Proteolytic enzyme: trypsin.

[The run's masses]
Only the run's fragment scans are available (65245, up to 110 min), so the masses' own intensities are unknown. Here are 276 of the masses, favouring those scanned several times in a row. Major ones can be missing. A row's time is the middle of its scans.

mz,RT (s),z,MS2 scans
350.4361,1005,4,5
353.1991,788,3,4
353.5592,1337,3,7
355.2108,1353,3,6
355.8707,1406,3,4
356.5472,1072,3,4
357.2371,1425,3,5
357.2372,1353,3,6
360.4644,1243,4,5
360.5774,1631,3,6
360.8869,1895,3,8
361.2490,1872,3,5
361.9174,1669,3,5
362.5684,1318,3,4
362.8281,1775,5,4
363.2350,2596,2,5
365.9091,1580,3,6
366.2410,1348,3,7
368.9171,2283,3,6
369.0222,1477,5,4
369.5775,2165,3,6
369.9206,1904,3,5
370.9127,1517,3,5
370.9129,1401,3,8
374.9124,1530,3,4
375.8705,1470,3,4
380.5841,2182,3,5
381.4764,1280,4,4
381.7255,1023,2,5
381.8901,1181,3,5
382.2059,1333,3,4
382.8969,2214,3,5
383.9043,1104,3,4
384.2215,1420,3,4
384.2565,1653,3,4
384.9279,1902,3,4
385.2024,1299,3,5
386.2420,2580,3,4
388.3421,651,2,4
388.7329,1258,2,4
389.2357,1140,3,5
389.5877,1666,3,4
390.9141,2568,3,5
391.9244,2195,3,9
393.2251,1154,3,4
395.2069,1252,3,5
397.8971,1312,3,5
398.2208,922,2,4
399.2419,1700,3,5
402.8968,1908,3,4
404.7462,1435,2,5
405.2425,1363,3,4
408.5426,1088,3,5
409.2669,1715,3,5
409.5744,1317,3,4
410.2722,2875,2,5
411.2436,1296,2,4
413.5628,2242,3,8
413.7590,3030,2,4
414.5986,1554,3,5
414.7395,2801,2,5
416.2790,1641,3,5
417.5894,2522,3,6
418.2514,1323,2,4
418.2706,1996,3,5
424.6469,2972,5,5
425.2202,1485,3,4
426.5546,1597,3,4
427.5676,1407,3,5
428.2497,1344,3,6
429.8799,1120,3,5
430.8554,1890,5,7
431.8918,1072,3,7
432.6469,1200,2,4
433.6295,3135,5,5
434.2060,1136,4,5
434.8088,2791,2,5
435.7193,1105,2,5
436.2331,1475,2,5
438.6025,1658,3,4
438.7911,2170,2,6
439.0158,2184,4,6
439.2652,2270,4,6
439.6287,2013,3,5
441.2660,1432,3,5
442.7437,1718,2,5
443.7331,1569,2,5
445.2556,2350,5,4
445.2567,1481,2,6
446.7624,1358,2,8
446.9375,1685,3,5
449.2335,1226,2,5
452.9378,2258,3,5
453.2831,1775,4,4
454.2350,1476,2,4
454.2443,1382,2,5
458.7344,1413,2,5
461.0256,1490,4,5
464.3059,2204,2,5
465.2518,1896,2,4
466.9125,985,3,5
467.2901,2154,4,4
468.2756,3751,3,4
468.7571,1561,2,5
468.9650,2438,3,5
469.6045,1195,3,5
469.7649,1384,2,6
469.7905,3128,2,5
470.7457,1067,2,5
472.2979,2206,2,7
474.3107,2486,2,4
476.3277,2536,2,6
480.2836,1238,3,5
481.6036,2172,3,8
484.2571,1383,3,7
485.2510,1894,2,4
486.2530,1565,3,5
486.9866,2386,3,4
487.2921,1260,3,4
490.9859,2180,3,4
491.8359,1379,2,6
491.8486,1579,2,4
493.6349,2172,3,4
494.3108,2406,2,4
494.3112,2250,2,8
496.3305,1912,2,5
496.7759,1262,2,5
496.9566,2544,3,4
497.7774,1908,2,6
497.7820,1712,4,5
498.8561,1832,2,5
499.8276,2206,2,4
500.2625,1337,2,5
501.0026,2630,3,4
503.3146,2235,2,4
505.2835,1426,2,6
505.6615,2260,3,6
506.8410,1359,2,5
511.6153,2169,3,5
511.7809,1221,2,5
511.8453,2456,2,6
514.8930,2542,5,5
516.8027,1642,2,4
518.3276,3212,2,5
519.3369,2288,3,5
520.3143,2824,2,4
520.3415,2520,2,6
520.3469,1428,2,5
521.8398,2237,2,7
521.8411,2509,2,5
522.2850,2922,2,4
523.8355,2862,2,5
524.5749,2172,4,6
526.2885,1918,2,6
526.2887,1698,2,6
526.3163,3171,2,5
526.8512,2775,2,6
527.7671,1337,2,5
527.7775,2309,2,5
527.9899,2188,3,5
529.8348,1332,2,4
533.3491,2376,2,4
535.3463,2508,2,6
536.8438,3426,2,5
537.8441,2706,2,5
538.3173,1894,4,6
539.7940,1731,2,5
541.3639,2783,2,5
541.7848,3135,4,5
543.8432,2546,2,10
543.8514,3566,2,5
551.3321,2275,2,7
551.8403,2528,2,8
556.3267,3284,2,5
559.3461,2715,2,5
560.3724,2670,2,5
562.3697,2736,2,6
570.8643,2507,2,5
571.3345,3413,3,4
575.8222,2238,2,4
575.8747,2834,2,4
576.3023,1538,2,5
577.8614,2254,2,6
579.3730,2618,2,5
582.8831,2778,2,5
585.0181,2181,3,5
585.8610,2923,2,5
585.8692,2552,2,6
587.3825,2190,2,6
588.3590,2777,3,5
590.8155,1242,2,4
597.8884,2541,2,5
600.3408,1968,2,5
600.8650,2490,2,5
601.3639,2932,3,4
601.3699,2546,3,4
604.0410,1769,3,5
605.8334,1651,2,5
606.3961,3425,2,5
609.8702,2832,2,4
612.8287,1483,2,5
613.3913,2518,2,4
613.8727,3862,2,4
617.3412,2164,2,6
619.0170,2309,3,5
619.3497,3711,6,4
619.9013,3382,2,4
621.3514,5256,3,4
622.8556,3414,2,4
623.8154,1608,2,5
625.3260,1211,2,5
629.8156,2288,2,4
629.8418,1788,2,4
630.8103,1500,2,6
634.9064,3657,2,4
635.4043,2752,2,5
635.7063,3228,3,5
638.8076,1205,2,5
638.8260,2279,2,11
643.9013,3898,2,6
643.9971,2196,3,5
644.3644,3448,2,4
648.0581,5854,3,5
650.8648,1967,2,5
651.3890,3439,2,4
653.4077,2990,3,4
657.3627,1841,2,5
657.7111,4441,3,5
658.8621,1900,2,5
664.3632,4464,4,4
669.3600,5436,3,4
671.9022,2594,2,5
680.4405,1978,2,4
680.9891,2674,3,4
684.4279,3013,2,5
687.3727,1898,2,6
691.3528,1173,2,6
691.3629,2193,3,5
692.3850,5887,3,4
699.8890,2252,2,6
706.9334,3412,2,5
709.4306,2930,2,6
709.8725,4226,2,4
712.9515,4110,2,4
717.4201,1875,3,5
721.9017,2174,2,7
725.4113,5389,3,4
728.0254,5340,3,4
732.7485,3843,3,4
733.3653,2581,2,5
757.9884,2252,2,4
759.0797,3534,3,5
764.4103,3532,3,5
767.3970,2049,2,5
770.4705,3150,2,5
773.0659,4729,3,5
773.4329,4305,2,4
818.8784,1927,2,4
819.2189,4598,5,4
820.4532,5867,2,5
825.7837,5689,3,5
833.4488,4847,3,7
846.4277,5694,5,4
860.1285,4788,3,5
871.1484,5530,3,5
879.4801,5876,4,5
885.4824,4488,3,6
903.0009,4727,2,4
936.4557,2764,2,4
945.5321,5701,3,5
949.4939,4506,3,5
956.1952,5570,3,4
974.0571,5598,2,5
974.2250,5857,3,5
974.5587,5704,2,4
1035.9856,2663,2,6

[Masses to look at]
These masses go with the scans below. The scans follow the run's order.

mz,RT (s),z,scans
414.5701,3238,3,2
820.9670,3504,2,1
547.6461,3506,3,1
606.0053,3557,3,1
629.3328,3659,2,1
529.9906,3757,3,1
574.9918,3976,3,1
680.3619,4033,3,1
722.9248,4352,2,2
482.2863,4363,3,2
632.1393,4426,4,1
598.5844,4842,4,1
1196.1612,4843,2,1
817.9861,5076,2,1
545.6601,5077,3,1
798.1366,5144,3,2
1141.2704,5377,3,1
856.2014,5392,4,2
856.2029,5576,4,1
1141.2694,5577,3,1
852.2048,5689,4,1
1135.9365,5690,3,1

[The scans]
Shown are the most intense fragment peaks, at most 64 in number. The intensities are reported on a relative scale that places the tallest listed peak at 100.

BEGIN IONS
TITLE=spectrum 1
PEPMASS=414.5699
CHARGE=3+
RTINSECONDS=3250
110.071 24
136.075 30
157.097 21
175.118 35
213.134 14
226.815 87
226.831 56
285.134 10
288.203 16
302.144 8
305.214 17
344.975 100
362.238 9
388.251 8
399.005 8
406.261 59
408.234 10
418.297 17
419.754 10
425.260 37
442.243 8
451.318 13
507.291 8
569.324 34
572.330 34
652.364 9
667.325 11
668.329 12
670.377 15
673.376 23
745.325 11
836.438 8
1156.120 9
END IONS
Best hit: (tmtpro)-TYTFHLR - secure, 99%
Peak identities: 175.118 -> y1 | 288.203 -> y2 | 425.260 -> y3 | 213.134 -> y3++ | 572.330 -> y4 | 673.376 -> y5 | 836.438 -> y6 | 406.261 -> b1 | 569.324 -> b2 | 670.377 -> b3 | 408.234 -> y3-NH3 | 652.364 -> b3-H2O | 285.134 -> internal FH | 110.071 -> imm H | 136.075 -> imm Y | 305.214 -> cleaved tag

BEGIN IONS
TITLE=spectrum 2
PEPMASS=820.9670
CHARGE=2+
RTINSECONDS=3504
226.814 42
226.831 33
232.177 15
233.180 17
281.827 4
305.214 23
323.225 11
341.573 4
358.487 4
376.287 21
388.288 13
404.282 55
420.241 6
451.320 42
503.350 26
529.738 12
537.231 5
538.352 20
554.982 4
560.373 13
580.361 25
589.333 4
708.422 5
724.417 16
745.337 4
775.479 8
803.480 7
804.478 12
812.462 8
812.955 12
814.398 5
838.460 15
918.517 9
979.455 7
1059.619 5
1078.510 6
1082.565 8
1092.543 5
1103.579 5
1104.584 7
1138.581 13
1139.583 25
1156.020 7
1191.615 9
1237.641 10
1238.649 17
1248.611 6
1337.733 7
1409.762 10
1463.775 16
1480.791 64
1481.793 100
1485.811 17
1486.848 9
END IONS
Best hit: (tmtpro)-VVGGWNGESK(tmtpro) - secure, 99%
Peak identities: 451.320 -> y1 | 538.352 -> y2 | 724.417 -> y4 | 838.460 -> y5 | 1138.581 -> y8 | 1237.641 -> y9 | 404.282 -> b1 | 503.350 -> b2 | 560.373 -> b3 | 803.480 -> b5 | 1103.579 -> b8 | 376.287 -> a1 | 775.479 -> a5 | 812.462 -> parent-NH3++ | 305.214 -> cleaved tag | 1104.584 -> b8 M+1

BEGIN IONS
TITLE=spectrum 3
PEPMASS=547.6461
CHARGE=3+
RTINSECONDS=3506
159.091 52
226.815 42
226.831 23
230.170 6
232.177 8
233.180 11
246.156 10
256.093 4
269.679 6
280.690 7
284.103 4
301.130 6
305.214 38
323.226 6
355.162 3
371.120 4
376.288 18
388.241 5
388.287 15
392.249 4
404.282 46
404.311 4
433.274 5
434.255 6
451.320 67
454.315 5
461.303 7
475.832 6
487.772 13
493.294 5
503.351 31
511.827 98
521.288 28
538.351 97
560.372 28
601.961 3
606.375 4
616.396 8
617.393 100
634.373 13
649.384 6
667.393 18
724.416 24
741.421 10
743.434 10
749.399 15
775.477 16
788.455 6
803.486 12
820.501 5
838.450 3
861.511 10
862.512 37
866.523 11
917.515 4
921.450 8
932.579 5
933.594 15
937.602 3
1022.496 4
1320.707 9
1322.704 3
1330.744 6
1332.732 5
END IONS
Same neutral mass as scan 2, at another charge and at about the same time. Shared peaks include scan 2's b1, b2, b3, y1, y2, y4 and y5.
Best hit: (tmtpro)-VVGGWNGESK(tmtpro) - secure, 99%
Peak identities: 451.320 -> y1 | 538.351 -> y2 | 269.679 -> y2++ | 667.393 -> y3 | 724.416 -> y4 | 838.450 -> y5 | 404.282 -> b1 | 503.351 -> b2 | 560.372 -> b3 | 617.393 -> b4 | 917.515 -> b6 | 649.384 -> y3-H2O | 376.288 -> a1 | 301.130 -> internal WN | 159.091 -> imm W | 305.214 -> cleaved tag

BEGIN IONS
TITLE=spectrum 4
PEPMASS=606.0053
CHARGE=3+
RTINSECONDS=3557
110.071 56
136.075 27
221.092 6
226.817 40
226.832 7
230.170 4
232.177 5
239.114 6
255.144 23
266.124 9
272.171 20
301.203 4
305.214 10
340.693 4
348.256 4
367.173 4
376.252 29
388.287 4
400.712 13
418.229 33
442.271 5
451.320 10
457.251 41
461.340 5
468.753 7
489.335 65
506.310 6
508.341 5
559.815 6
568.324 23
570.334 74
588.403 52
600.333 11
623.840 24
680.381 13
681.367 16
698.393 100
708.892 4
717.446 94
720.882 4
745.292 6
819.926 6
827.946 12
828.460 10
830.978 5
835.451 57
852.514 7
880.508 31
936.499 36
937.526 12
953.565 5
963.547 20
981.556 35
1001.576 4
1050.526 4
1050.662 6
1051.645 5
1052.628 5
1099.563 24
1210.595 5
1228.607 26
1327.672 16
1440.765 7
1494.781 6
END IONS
Best hit: (tmtpro)-ALVEYTHQLGQPR - secure, 99%
Peak identities: 272.171 -> y2 | 457.251 -> y4 | 570.334 -> y5 | 698.393 -> y6 | 835.451 -> y7 | 418.229 -> y7++ | 936.499 -> y8 | 468.753 -> y8++ | 1099.563 -> y9 | 1228.607 -> y10 | 1327.672 -> y11 | 1440.765 -> y12 | 720.882 -> y12++ | 376.252 -> b1 | 489.335 -> b2 | 588.403 -> b3 | 717.446 -> b4 | 880.508 -> b5 | 981.556 -> b6 | 559.815 -> b7++ | 623.840 -> b8++ | 680.381 -> b9++ | 708.892 -> b10++ | 255.144 -> y2-NH3 | 681.367 -> y6-NH3 | 1210.595 -> y10-H2O | 963.547 -> b6-H2O | 348.256 -> a1 | 461.340 -> a2 | 852.514 -> a5 | 953.565 -> a6 | 600.333 -> parent-NH3+++ | 239.114 -> internal TH | 266.124 -> internal HQ | 367.173 -> internal THQ | 110.071 -> imm H | 136.075 -> imm Y | 305.214 -> cleaved tag

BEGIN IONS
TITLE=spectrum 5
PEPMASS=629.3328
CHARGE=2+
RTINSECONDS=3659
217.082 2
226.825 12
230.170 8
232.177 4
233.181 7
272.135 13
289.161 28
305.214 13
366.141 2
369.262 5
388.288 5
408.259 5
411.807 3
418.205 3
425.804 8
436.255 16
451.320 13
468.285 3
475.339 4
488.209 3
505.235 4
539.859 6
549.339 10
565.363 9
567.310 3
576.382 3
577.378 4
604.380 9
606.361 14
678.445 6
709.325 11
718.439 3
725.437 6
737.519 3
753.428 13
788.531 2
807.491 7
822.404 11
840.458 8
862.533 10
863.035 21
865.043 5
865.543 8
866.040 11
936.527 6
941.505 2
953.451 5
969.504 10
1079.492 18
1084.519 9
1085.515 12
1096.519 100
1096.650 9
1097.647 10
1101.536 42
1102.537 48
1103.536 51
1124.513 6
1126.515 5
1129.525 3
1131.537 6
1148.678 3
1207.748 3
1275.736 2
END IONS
Best hit: (tmtpro)-MLGFSENR - secure, 99%
Peak identities: 289.161 -> y2 | 418.205 -> y3 | 505.235 -> y4 | 709.325 -> y6 | 822.404 -> y7 | 436.255 -> b1 | 549.339 -> b2 | 606.361 -> b3 | 753.428 -> b4 | 840.458 -> b5 | 969.504 -> b6 | 272.135 -> y2-NH3 | 488.209 -> y4-NH3 | 408.259 -> a1 | 725.437 -> a4 | 941.505 -> a6 | 305.214 -> cleaved tag
Another precursor seems to contribute: (tmtpro)-K(tmtpro)IVEELNK(tmtpro) [z=3] - 451.320 -> y1 | 565.363 -> y2 | 678.445 -> y3 | 807.491 -> y4 | 936.527 -> y5 | 1148.678 -> y7 | 1207.748 -> b5

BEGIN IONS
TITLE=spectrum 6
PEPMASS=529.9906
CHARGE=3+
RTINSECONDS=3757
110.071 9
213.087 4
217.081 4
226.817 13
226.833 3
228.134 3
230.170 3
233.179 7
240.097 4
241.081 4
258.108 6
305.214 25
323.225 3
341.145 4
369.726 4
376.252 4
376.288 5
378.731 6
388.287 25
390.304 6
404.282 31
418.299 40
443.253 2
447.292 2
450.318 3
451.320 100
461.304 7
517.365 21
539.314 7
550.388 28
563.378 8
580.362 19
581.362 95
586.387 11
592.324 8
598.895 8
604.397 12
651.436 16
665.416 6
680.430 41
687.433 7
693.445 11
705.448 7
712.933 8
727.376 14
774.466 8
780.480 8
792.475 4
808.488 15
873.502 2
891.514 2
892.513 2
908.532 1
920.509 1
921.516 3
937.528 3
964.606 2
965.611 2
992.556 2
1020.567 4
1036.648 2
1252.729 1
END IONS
Best hit: (tmtpro)-LYVQETVK(tmtpro) - secure, 99%
Peak identities: 451.320 -> y1 | 550.388 -> y2 | 651.436 -> y3 | 780.480 -> y4 | 908.532 -> y5 | 418.299 -> b1 | 581.362 -> b2 | 680.430 -> b3 | 808.488 -> b4 | 937.528 -> b5 | 891.514 -> y5-NH3 | 920.509 -> b5-NH3 | 1020.567 -> b6-H2O | 390.304 -> a1 | 228.134 -> internal VQ | 240.097 -> internal QE-H2O | 258.108 -> internal QE | 305.214 -> cleaved tag | 892.513 -> y5-NH3 M+1

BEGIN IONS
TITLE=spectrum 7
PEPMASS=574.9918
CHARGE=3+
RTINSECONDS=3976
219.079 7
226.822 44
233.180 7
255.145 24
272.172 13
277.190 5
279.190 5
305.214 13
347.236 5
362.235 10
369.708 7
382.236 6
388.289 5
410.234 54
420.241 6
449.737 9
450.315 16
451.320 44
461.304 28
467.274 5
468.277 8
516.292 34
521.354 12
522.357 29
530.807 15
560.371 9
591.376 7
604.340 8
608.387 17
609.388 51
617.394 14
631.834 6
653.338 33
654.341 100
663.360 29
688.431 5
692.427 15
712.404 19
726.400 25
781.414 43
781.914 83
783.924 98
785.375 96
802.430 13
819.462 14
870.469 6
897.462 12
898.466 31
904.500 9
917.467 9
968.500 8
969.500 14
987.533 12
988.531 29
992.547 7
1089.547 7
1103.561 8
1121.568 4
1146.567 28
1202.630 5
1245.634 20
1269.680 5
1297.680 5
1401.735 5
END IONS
Best hit: (tmtpro)-GVVGTADRFPFPR - secure, 99%
Peak identities: 272.172 -> y2 | 516.292 -> y4 | 663.360 -> y5 | 819.462 -> y6 | 410.234 -> y6++ | 631.834 -> y11++ | 362.235 -> b1 | 461.304 -> b2 | 560.371 -> b3 | 617.394 -> b4 | 904.500 -> b7 | 530.807 -> b8++ | 604.340 -> b9++ | 726.400 -> b11++ | 255.145 -> y2-NH3 | 802.430 -> y6-NH3 | 917.467 -> y7-NH3 | 1089.547 -> y9-NH3 | 1146.567 -> y10-NH3 | 1245.634 -> y11-NH3 | 305.214 -> cleaved tag
Another precursor seems to contribute: (tmtpro)-YADMLAM(ox)SAK(tmtpro) [z=3] - 451.320 -> y1 | 522.357 -> y2 | 609.388 -> y3 | 654.341 -> b3 | 898.466 -> b5 | 969.500 -> b6

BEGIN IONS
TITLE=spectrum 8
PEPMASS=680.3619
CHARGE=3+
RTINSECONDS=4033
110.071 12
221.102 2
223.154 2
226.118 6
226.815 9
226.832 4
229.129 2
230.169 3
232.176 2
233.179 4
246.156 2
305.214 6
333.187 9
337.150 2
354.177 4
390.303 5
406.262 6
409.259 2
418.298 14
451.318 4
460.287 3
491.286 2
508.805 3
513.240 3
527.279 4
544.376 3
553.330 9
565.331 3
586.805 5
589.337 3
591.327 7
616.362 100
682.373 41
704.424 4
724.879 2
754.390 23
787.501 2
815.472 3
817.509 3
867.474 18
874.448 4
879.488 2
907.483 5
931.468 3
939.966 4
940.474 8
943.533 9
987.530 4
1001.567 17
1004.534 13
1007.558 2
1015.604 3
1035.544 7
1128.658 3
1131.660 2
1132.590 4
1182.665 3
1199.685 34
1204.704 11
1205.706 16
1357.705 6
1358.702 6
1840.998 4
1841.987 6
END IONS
Best hit: (tmtpro)-TFEPQQHLYMTLAR - secure, 99%
Peak identities: 246.156 -> y2 | 460.287 -> y4 | 591.327 -> y5 | 754.390 -> y6 | 867.474 -> y7 | 1004.534 -> y8 | 1132.590 -> y9 | 1357.705 -> y11 | 406.262 -> b1 | 553.330 -> b2 | 682.373 -> b3 | 907.483 -> b5 | 1035.544 -> b6 | 586.805 -> b7++ | 724.879 -> b9++ | 229.129 -> y2-NH3 | 879.488 -> a5 | 354.177 -> internal PQQ | 110.071 -> imm H | 305.214 -> cleaved tag | 1358.702 -> y11 M+1
Another precursor seems to contribute: (tmtpro)-IQSAIQAVAR [z=2] - 704.424 -> b4 | 815.472 -> y8 | 817.509 -> b5 | 943.533 -> y9

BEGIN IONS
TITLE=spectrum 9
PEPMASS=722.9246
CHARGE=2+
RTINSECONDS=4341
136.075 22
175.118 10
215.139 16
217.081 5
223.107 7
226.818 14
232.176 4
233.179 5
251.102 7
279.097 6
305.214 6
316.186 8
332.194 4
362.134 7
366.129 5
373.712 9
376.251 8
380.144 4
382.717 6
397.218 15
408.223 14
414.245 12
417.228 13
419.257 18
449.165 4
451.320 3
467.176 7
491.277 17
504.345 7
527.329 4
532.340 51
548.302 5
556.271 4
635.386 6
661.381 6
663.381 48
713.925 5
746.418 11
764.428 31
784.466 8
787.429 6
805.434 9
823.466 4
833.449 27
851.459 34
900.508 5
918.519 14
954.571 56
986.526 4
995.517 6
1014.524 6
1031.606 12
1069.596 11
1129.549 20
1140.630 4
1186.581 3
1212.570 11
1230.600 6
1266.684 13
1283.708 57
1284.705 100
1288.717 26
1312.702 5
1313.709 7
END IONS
Best hit: (tmtpro)-ADGIGSLLPAAR - secure, 99%
Peak identities: 175.118 -> y1 | 414.245 -> y4 | 527.329 -> y5 | 784.466 -> y8 | 954.571 -> y10 | 1069.596 -> y11 | 376.251 -> b1 | 491.277 -> b2 | 548.302 -> b3 | 661.381 -> b4 | 805.434 -> b6 | 918.519 -> b7 | 1031.606 -> b8 | 397.218 -> y4-NH3 | 787.429 -> b6-H2O | 900.508 -> b7-H2O | 713.925 -> parent-H2O++ | 305.214 -> cleaved tag

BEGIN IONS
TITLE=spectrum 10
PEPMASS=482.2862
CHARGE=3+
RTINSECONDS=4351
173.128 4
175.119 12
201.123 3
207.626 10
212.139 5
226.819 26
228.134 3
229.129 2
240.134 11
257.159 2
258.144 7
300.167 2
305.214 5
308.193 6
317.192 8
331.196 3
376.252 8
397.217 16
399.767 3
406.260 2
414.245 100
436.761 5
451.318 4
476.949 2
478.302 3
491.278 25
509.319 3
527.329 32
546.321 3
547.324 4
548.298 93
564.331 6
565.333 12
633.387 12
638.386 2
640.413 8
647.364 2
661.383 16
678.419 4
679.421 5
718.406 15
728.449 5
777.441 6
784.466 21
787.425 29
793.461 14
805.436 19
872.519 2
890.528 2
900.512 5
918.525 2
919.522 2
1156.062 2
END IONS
The same neutral mass as scan 9, in a different charge state and at about the same time. Recurring here: that scan's b3, b4, b6, b7, y1, y4, y5 and y8.
Best hit: (tmtpro)-ADGIGSLLPAAR - secure, 99%
Peak identities: 175.119 -> y1 | 317.192 -> y3 | 414.245 -> y4 | 207.626 -> y4++ | 527.329 -> y5 | 640.413 -> y6 | 784.466 -> y8 | 376.252 -> b1 | 491.278 -> b2 | 548.298 -> b3 | 661.383 -> b4 | 718.406 -> b5 | 805.436 -> b6 | 918.525 -> b7 | 229.129 -> y2-NH3 | 300.167 -> y3-NH3 | 397.217 -> y4-NH3 | 787.425 -> b6-H2O | 900.512 -> b7-H2O | 633.387 -> a4 | 777.441 -> a6 | 890.528 -> a7 | 173.128 -> internal SL-CO | 201.123 -> internal SL | 228.134 -> internal GIG | 240.134 -> internal PAA | 258.144 -> internal IGS | 305.214 -> cleaved tag | 919.522 -> b7 M+1

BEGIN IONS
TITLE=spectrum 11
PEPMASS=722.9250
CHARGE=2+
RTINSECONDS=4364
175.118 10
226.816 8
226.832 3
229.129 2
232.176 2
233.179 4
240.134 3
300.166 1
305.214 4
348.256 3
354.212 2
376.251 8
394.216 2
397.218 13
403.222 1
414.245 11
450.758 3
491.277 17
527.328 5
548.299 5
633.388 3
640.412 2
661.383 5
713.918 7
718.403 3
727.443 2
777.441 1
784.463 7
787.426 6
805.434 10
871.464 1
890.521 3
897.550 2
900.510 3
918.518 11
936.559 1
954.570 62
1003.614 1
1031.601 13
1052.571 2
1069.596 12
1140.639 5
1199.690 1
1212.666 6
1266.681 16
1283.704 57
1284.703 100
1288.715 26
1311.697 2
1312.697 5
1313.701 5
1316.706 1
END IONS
Same precursor as scan 9 and at about the same time. Recurring here: scan 9's b7, b8, y1, y4, y5, y8, y10 and y11.
Best hit: (tmtpro)-ADGIGSLLPAAR - secure, 99%
Peak identities: 175.118 -> y1 | 414.245 -> y4 | 527.328 -> y5 | 640.412 -> y6 | 727.443 -> y7 | 784.463 -> y8 | 897.550 -> y9 | 954.570 -> y10 | 1069.596 -> y11 | 376.251 -> b1 | 491.277 -> b2 | 548.299 -> b3 | 661.383 -> b4 | 718.403 -> b5 | 805.434 -> b6 | 918.518 -> b7 | 1031.601 -> b8 | 1199.690 -> b10 | 229.129 -> y2-NH3 | 300.166 -> y3-NH3 | 397.218 -> y4-NH3 | 936.559 -> y10-H2O | 1052.571 -> y11-NH3 | 787.426 -> b6-H2O | 900.510 -> b7-H2O | 348.256 -> a1 | 633.388 -> a4 | 777.441 -> a6 | 890.521 -> a7 | 1003.614 -> a8 | 713.918 -> parent-H2O++ | 240.134 -> internal PAA | 305.214 -> cleaved tag

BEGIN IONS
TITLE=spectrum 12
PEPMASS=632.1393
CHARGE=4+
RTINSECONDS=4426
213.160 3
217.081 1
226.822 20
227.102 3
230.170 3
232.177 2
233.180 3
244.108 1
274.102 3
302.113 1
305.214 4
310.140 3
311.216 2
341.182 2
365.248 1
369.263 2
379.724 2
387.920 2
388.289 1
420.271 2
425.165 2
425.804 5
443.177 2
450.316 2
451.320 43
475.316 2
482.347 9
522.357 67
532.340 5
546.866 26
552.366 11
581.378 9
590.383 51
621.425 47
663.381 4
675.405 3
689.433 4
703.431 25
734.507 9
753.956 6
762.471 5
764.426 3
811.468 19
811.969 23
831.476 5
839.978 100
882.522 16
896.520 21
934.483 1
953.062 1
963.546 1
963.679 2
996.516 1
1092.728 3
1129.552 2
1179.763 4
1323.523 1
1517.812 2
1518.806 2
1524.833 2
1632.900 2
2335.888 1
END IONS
Best hit: (tmtpro)-K(tmtpro)LIESPETDGLIVAK(tmtpro) - secure, 99%
Peak identities: 451.320 -> y1 | 522.357 -> y2 | 621.425 -> y3 | 311.216 -> y3++ | 734.507 -> y4 | 369.263 -> b1++ | 425.804 -> b2++ | 963.679 -> b3 | 482.347 -> b3++ | 1092.728 -> b4 | 546.866 -> b4++ | 1179.763 -> b5 | 590.383 -> b5++ | 703.431 -> b7++ | 753.956 -> b8++ | 811.468 -> b9++ | 839.978 -> b10++ | 896.520 -> b11++ | 953.062 -> b12++ | 581.378 -> b5-H2O++ | 213.160 -> internal IV | 217.081 -> internal ES | 227.102 -> internal PE | 274.102 -> internal TDG | 443.177 -> internal ESPE | 305.214 -> cleaved tag | 811.969 -> b9++ M+1

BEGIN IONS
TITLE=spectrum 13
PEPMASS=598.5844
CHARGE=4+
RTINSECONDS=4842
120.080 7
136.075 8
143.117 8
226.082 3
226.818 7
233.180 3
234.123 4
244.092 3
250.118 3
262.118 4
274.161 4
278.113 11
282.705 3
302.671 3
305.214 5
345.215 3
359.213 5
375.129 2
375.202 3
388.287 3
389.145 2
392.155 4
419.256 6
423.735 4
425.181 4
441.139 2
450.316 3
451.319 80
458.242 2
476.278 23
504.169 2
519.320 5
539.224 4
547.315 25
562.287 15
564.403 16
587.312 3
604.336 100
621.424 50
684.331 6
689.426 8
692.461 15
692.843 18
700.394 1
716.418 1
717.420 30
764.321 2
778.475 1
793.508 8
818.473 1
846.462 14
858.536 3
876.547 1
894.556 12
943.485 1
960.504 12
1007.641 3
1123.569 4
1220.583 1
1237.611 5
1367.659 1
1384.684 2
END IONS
Best hit: (tmtpro)-NGAGIENYNFITTAGLK(tmtpro) - secure, 99%
Peak identities: 451.319 -> y1 | 564.403 -> y2 | 282.705 -> y2++ | 621.424 -> y3 | 692.461 -> y4 | 793.508 -> y5 | 894.556 -> y6 | 1007.641 -> y7 | 716.418 -> y10++ | 419.256 -> b1 | 476.278 -> b2 | 547.315 -> b3 | 604.336 -> b4 | 717.420 -> b5 | 846.462 -> b6 | 960.504 -> b7 | 1123.569 -> b8 | 1237.611 -> b9 | 1384.684 -> b10 | 876.547 -> y6-H2O | 587.312 -> b4-NH3 | 700.394 -> b5-NH3 | 943.485 -> b7-NH3 | 1220.583 -> b9-NH3 | 1367.659 -> b10-NH3 | 519.320 -> a3 | 689.426 -> a5 | 818.473 -> a6 | 226.082 -> internal EN-H2O | 234.123 -> internal NF-CO | 244.092 -> internal EN | 250.118 -> internal NY-CO | 262.118 -> internal NF | 278.113 -> internal NY | 375.202 -> internal NFI | 392.155 -> internal NYN | 425.181 -> internal YNF | 539.224 -> internal NYNF | 120.080 -> imm F | 136.075 -> imm Y | 305.214 -> cleaved tag

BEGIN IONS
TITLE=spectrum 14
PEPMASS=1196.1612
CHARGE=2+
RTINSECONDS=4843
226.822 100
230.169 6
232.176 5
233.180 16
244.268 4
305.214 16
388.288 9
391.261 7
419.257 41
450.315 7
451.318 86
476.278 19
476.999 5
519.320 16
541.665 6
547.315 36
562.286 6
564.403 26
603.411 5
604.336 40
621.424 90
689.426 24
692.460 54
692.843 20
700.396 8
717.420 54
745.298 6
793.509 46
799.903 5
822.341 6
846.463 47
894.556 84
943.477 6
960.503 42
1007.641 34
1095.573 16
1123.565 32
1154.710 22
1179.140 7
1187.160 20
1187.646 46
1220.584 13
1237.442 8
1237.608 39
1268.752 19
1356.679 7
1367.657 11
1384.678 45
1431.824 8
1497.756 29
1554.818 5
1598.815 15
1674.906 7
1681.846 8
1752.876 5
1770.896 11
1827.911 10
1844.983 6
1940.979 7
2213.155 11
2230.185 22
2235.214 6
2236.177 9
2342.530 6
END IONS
Same neutral mass as scan 13, at another charge and at about the same time. Shared peaks include that scan's b10, y1, y2, y3, y4, y5, y6 and y7.
Best hit: (tmtpro)-NGAGIENYNFITTAGLK(tmtpro) - secure, 99%
Peak identities: 451.318 -> y1 | 564.403 -> y2 | 621.424 -> y3 | 692.460 -> y4 | 793.509 -> y5 | 894.556 -> y6 | 1007.641 -> y7 | 1154.710 -> y8 | 1268.752 -> y9 | 1431.824 -> y10 | 1674.906 -> y12 | 419.257 -> b1 | 476.278 -> b2 | 547.315 -> b3 | 604.336 -> b4 | 717.420 -> b5 | 846.463 -> b6 | 960.503 -> b7 | 1123.565 -> b8 | 1237.608 -> b9 | 1384.678 -> b10 | 1497.756 -> b11 | 1598.815 -> b12 | 1770.896 -> b14 | 1827.911 -> b15 | 603.411 -> y3-H2O | 700.396 -> b5-NH3 | 943.477 -> b7-NH3 | 1220.584 -> b9-NH3 | 1367.657 -> b10-NH3 | 1681.846 -> b13-H2O | 1752.876 -> b14-H2O | 391.261 -> a1 | 519.320 -> a3 | 689.426 -> a5 | 1095.573 -> a8 | 1356.679 -> a10 | 1187.160 -> parent-H2O++ | 1187.646 -> parent-NH3++ | 305.214 -> cleaved tag

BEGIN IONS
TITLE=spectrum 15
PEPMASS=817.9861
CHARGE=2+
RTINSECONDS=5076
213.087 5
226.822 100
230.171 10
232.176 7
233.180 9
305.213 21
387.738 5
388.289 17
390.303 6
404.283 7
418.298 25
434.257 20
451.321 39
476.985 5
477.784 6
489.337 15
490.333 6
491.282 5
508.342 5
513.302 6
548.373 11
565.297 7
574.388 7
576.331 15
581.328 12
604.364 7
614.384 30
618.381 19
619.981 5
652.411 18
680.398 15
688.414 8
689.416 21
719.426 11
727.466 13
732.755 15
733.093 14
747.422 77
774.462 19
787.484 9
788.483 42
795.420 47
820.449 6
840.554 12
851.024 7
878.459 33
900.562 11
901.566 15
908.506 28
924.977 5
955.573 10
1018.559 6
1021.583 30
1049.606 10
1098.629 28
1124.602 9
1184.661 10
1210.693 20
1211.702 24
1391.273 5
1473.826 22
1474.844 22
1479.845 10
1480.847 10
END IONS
Best hit: (tmtpro)-EFVDLIYK(tmtpro) - secure, 99%
Peak identities: 451.321 -> y1 | 614.384 -> y2 | 727.466 -> y3 | 840.554 -> y4 | 955.573 -> y5 | 434.257 -> b1 | 581.328 -> b2 | 680.398 -> b3 | 795.420 -> b4 | 908.506 -> b5 | 1021.583 -> b6 | 1184.661 -> b7 | 652.411 -> a3 | 305.213 -> cleaved tag

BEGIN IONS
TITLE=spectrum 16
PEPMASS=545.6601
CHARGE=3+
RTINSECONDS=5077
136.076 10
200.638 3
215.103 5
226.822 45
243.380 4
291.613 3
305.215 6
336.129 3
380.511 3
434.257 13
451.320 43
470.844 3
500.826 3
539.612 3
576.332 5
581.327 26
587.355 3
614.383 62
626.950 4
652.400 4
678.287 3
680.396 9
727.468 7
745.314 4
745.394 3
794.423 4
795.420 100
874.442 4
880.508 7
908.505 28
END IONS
Same neutral mass as scan 15, at another charge and at about the same time. Shared peaks include that scan's b1, b2, b3, b4, b5, y1, y2 and y3.
Best hit: (tmtpro)-EFVDLIYK(tmtpro) - secure, 99%
Peak identities: 451.320 -> y1 | 614.383 -> y2 | 727.468 -> y3 | 434.257 -> b1 | 581.327 -> b2 | 680.396 -> b3 | 795.420 -> b4 | 908.505 -> b5 | 652.400 -> a3 | 880.508 -> a5 | 215.103 -> internal VD | 136.076 -> imm Y | 305.215 -> cleaved tag

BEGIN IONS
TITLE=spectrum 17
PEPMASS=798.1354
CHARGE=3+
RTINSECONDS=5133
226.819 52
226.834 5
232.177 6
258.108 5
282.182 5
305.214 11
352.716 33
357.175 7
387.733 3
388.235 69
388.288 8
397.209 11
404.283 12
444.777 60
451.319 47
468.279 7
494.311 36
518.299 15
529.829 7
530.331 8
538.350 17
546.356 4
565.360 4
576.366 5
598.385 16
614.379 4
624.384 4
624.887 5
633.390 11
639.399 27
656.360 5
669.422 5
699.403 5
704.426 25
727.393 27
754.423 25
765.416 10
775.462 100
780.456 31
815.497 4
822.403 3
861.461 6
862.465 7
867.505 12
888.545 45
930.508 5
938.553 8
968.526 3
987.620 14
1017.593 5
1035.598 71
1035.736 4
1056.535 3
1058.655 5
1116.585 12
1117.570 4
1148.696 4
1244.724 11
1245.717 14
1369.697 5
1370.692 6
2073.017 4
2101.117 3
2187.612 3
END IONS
Best hit: (tmtpro)-VTAGAALVAADIPALDTSK(tmtpro) - secure, 99%
Peak identities: 451.319 -> y1 | 538.350 -> y2 | 639.399 -> y3 | 754.423 -> y4 | 867.505 -> y5 | 938.553 -> y6 | 1035.598 -> y7 | 518.299 -> y7++ | 1148.696 -> y8 | 404.283 -> b1 | 576.366 -> b3 | 633.390 -> b4 | 704.426 -> b5 | 775.462 -> b6 | 888.545 -> b7 | 987.620 -> b8 | 1058.655 -> b9 | 1244.724 -> b11 | 1017.593 -> y7-H2O | 1245.717 -> y9-H2O | 258.108 -> internal AAD | 282.182 -> internal IPA | 357.175 -> internal VAAD | 397.209 -> internal ADIP | 305.214 -> cleaved tag

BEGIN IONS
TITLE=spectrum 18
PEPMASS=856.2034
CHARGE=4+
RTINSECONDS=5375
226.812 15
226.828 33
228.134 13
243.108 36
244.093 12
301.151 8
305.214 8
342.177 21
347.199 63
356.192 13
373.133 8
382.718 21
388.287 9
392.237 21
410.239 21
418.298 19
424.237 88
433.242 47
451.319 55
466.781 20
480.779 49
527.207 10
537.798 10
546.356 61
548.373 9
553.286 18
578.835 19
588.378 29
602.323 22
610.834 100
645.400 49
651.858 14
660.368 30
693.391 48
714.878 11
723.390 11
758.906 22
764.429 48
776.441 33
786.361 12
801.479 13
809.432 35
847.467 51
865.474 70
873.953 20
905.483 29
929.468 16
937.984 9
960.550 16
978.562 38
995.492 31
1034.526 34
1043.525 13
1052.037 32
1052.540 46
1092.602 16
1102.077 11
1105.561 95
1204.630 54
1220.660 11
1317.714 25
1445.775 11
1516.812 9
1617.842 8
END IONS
Best hit: (tmtpro)-LGAM(ox)ATINQVIDQETAQLVAEEMGHK(tmtpro) - secure, 99%
Peak identities: 451.319 -> y1 | 588.378 -> y2 | 645.400 -> y3 | 776.441 -> y4 | 905.483 -> y5 | 1034.526 -> y6 | 1105.561 -> y7 | 553.286 -> y7++ | 1204.630 -> y8 | 1317.714 -> y9 | 1445.775 -> y10 | 723.390 -> y10++ | 1516.812 -> y11 | 758.906 -> y11++ | 809.432 -> y12++ | 873.953 -> y13++ | 937.984 -> y14++ | 995.492 -> y15++ | 1052.037 -> y16++ | 418.298 -> b1 | 546.356 -> b3 | 693.391 -> b4 | 764.429 -> b5 | 865.474 -> b6 | 978.562 -> b7 | 1092.602 -> b8 | 1220.660 -> b9 | 714.878 -> y10-NH3++ | 929.468 -> y14-NH3++ | 1043.525 -> y16-NH3++ | 801.479 -> b6-CH4SO | 847.467 -> b6-H2O | 960.550 -> b7-H2O | 228.134 -> internal IN | 243.108 -> internal NQ | 244.093 -> internal DQ | 301.151 -> internal TAQ | 342.177 -> internal NQV | 356.192 -> internal INQ | 373.133 -> internal DQE | 305.214 -> cleaved tag | 1052.540 -> y16++ M+1

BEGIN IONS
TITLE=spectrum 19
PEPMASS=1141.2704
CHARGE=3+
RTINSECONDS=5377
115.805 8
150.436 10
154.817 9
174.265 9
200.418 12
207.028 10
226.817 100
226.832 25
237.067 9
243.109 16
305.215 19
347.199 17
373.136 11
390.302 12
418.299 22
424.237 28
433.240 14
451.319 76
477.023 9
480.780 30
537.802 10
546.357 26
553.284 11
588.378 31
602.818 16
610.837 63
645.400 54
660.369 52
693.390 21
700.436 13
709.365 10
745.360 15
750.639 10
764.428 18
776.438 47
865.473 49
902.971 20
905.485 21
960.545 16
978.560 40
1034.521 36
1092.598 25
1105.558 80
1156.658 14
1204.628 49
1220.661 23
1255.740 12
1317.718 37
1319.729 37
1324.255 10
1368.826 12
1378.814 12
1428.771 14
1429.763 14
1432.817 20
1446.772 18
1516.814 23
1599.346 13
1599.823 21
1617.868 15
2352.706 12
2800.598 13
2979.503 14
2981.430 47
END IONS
Same neutral mass as scan 18, in a different charge state and at about the same time. The peaks in common include scan 18's y4, y5, y6, y7, y7++, y8, y9 and y11.
Best hit: (tmtpro)-LGAM(ox)ATINQVIDQETAQLVAEEMGHK(tmtpro) - secure, 99%
Peak identities: 451.319 -> y1 | 588.378 -> y2 | 645.400 -> y3 | 776.438 -> y4 | 905.485 -> y5 | 1034.521 -> y6 | 1105.558 -> y7 | 553.284 -> y7++ | 1204.628 -> y8 | 602.818 -> y8++ | 1317.718 -> y9 | 1516.814 -> y11 | 1617.868 -> y12 | 418.299 -> b1 | 546.357 -> b3 | 693.390 -> b4 | 764.428 -> b5 | 865.473 -> b6 | 978.560 -> b7 | 1092.598 -> b8 | 1220.661 -> b9 | 1319.729 -> b10 | 1432.817 -> b11 | 960.545 -> b7-H2O | 1156.658 -> b9-CH4SO | 390.302 -> a1 | 243.109 -> internal NQ | 373.136 -> internal DQE | 305.215 -> cleaved tag

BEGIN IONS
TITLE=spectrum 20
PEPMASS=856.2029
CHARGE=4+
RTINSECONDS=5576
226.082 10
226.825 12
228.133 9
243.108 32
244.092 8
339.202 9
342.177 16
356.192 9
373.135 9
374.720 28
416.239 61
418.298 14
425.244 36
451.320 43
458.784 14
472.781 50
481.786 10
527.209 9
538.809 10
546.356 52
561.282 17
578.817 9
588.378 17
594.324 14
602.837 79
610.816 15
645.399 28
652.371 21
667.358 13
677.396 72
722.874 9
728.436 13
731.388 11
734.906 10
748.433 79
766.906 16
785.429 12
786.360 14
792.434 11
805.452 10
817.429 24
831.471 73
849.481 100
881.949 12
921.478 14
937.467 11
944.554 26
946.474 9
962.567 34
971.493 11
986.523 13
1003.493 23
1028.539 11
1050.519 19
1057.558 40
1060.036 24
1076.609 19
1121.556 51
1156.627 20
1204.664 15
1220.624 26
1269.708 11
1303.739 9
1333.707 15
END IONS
Same precursor as scan 18, but 3 min later. A modification may sit on another residue here, which would move the fragments between the two sites. Shared peaks include scan 18's b1, b3, y1, y2 and y3.
Best hit: (tmtpro)-LGAMATINQVIDQETAQLVAEEM(ox)GHK(tmtpro) - secure, 99%
Peak identities: 451.320 -> y1 | 588.378 -> y2 | 645.399 -> y3 | 792.434 -> y4 | 921.478 -> y5 | 1050.519 -> y6 | 1121.556 -> y7 | 561.282 -> y7++ | 1220.624 -> y8 | 610.816 -> y8++ | 1333.707 -> y9 | 667.358 -> y9++ | 731.388 -> y10++ | 766.906 -> y11++ | 817.429 -> y12++ | 881.949 -> y13++ | 1003.493 -> y15++ | 1060.036 -> y16++ | 418.298 -> b1 | 546.356 -> b3 | 677.396 -> b4 | 748.433 -> b5 | 849.481 -> b6 | 962.567 -> b7 | 1076.609 -> b8 | 1204.664 -> b9 | 1303.739 -> b10 | 728.436 -> y4-CH4SO | 986.523 -> y6-CH4SO | 1057.558 -> y7-CH4SO | 1156.627 -> y8-CH4SO | 578.817 -> y8-CH4SO++ | 1269.708 -> y9-CH4SO | 722.874 -> y10-NH3++ | 734.906 -> y11-CH4SO++ | 785.429 -> y12-CH4SO++ | 937.467 -> y14-NH3++ | 971.493 -> y15-CH4SO++ | 831.471 -> b6-H2O | 944.554 -> b7-H2O | 228.133 -> internal IN | 243.108 -> internal NQ | 244.092 -> internal DQ | 342.177 -> internal NQV | 356.192 -> internal INQ | 373.135 -> internal DQE

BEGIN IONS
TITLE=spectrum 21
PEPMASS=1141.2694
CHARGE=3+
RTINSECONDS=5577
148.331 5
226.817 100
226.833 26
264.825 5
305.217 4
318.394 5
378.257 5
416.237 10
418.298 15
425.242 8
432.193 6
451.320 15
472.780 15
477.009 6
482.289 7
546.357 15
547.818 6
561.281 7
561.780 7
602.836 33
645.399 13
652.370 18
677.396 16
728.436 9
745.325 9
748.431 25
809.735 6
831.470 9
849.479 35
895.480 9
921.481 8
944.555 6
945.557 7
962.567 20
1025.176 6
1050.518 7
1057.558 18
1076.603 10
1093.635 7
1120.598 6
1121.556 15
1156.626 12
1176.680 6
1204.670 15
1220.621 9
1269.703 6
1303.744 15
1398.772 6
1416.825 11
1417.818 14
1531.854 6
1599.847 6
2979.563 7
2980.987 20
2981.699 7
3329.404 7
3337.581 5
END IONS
Same neutral mass as scan 18, in a different charge state, but 3 min later. A modification may sit on another residue here, which would move the fragments between the two sites. Recurring here: that scan's b1, b3, y1 and y3.
Best hit: (tmtpro)-LGAMATINQVIDQETAQLVAEEM(ox)GHK(tmtpro) - secure, 99%
Peak identities: 451.320 -> y1 | 645.399 -> y3 | 921.481 -> y5 | 1050.518 -> y6 | 1121.556 -> y7 | 561.281 -> y7++ | 1220.621 -> y8 | 418.298 -> b1 | 546.357 -> b3 | 677.396 -> b4 | 748.431 -> b5 | 849.479 -> b6 | 962.567 -> b7 | 1076.603 -> b8 | 1204.670 -> b9 | 1303.744 -> b10 | 1416.825 -> b11 | 1531.854 -> b12 | 728.436 -> y4-CH4SO | 1057.558 -> y7-CH4SO | 1156.626 -> y8-CH4SO | 1269.703 -> y9-CH4SO | 831.470 -> b6-H2O | 944.555 -> b7-H2O | 305.217 -> cleaved tag | 561.780 -> y7++ M+1 | 945.557 -> b7-H2O M+1 | 1417.818 -> b11 M+1

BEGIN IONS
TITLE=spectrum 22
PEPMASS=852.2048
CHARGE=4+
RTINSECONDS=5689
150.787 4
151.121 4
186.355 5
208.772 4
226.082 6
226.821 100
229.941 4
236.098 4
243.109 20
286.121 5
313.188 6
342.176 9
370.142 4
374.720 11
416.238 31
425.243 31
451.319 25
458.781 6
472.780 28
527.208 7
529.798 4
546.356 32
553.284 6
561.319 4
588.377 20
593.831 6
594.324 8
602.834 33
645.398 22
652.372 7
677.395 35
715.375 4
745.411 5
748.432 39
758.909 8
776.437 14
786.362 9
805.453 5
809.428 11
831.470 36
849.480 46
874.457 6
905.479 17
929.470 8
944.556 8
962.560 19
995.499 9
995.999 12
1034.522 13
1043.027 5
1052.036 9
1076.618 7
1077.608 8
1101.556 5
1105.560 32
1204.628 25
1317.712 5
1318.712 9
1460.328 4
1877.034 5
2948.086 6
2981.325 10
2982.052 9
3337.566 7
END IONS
Relative to scan 20, the neutral mass is about 15.99 Da lighter. Recurring here: scan 20's b3, b4, b5, b6, b7, y1, y2 and y3. Shifted by that mass, divided by the ion's charge: that scan's y4 to 776.437, y5 to 905.479, y6 to 1034.522, y7 to 1105.560, y7++ to 553.284.
Best hit: (tmtpro)-LGAMATINQVIDQETAQLVAEEMGHK(tmtpro) - secure, 99%
Peak identities: 451.319 -> y1 | 588.377 -> y2 | 645.398 -> y3 | 776.437 -> y4 | 905.479 -> y5 | 1034.522 -> y6 | 1105.560 -> y7 | 553.284 -> y7++ | 1204.628 -> y8 | 1317.712 -> y9 | 758.909 -> y11++ | 809.428 -> y12++ | 995.499 -> y15++ | 1052.036 -> y16++ | 546.356 -> b3 | 677.395 -> b4 | 748.432 -> b5 | 849.480 -> b6 | 962.560 -> b7 | 929.470 -> y14-NH3++ | 1043.027 -> y16-H2O++ | 831.470 -> b6-H2O | 944.556 -> b7-H2O | 243.109 -> internal NQ | 313.188 -> internal AQL | 342.176 -> internal NQV | 995.999 -> y15++ M+1

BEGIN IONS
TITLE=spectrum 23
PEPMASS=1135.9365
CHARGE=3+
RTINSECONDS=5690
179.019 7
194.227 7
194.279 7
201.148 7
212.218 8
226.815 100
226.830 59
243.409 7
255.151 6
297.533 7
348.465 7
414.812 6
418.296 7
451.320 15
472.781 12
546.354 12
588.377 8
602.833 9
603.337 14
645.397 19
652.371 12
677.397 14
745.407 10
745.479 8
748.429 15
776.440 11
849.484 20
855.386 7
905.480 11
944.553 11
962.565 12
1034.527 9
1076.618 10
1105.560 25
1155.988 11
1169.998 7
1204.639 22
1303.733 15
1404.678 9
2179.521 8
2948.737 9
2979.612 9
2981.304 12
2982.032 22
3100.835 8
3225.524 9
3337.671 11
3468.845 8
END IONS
Same neutral mass as scan 22, in a different charge state and at about the same time. Shared peaks include that scan's y1, y2, y3, y4, y5, y6, y7 and y8.
Best hit: (tmtpro)-LGAMATINQVIDQETAQLVAEEMGHK(tmtpro) - secure, 99%
Peak identities: 451.320 -> y1 | 588.377 -> y2 | 645.397 -> y3 | 776.440 -> y4 | 905.480 -> y5 | 1034.527 -> y6 | 1105.560 -> y7 | 1204.639 -> y8 | 418.296 -> b1 | 546.354 -> b3 | 677.397 -> b4 | 748.429 -> b5 | 849.484 -> b6 | 962.565 -> b7 | 1076.618 -> b8 | 1303.733 -> b10 | 944.553 -> b7-H2O

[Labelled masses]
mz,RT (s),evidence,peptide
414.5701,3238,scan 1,(tmtpro)-TYTFHLR
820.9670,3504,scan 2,(tmtpro)-VVGGWNGESK(tmtpro)
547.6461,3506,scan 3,(tmtpro)-VVGGWNGESK(tmtpro)
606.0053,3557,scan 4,(tmtpro)-ALVEYTHQLGQPR
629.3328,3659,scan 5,(tmtpro)-MLGFSENR
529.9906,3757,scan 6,(tmtpro)-LYVQETVK(tmtpro)
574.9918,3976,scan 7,(tmtpro)-GVVGTADRFPFPR
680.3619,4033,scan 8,(tmtpro)-TFEPQQHLYMTLAR
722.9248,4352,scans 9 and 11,(tmtpro)-ADGIGSLLPAAR
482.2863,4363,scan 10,(tmtpro)-ADGIGSLLPAAR
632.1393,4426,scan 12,(tmtpro)-K(tmtpro)LIESPETDGLIVAK(tmtpro)
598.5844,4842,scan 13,(tmtpro)-NGAGIENYNFITTAGLK(tmtpro)
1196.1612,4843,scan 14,(tmtpro)-NGAGIENYNFITTAGLK(tmtpro)
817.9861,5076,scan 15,(tmtpro)-EFVDLIYK(tmtpro)
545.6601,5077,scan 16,(tmtpro)-EFVDLIYK(tmtpro)
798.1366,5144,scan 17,(tmtpro)-VTAGAALVAADIPALDTSK(tmtpro)
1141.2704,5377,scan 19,(tmtpro)-LGAM(ox)ATINQVIDQETAQLVAEEMGHK(tmtpro)
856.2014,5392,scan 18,(tmtpro)-LGAM(ox)ATINQVIDQETAQLVAEEMGHK(tmtpro)
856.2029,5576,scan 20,(tmtpro)-LGAMATINQVIDQETAQLVAEEM(ox)GHK(tmtpro)
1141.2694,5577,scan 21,(tmtpro)-LGAMATINQVIDQETAQLVAEEM(ox)GHK(tmtpro)
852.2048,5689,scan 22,(tmtpro)-LGAMATINQVIDQETAQLVAEEMGHK(tmtpro)
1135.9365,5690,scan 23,(tmtpro)-LGAMATINQVIDQETAQLVAEEMGHK(tmtpro)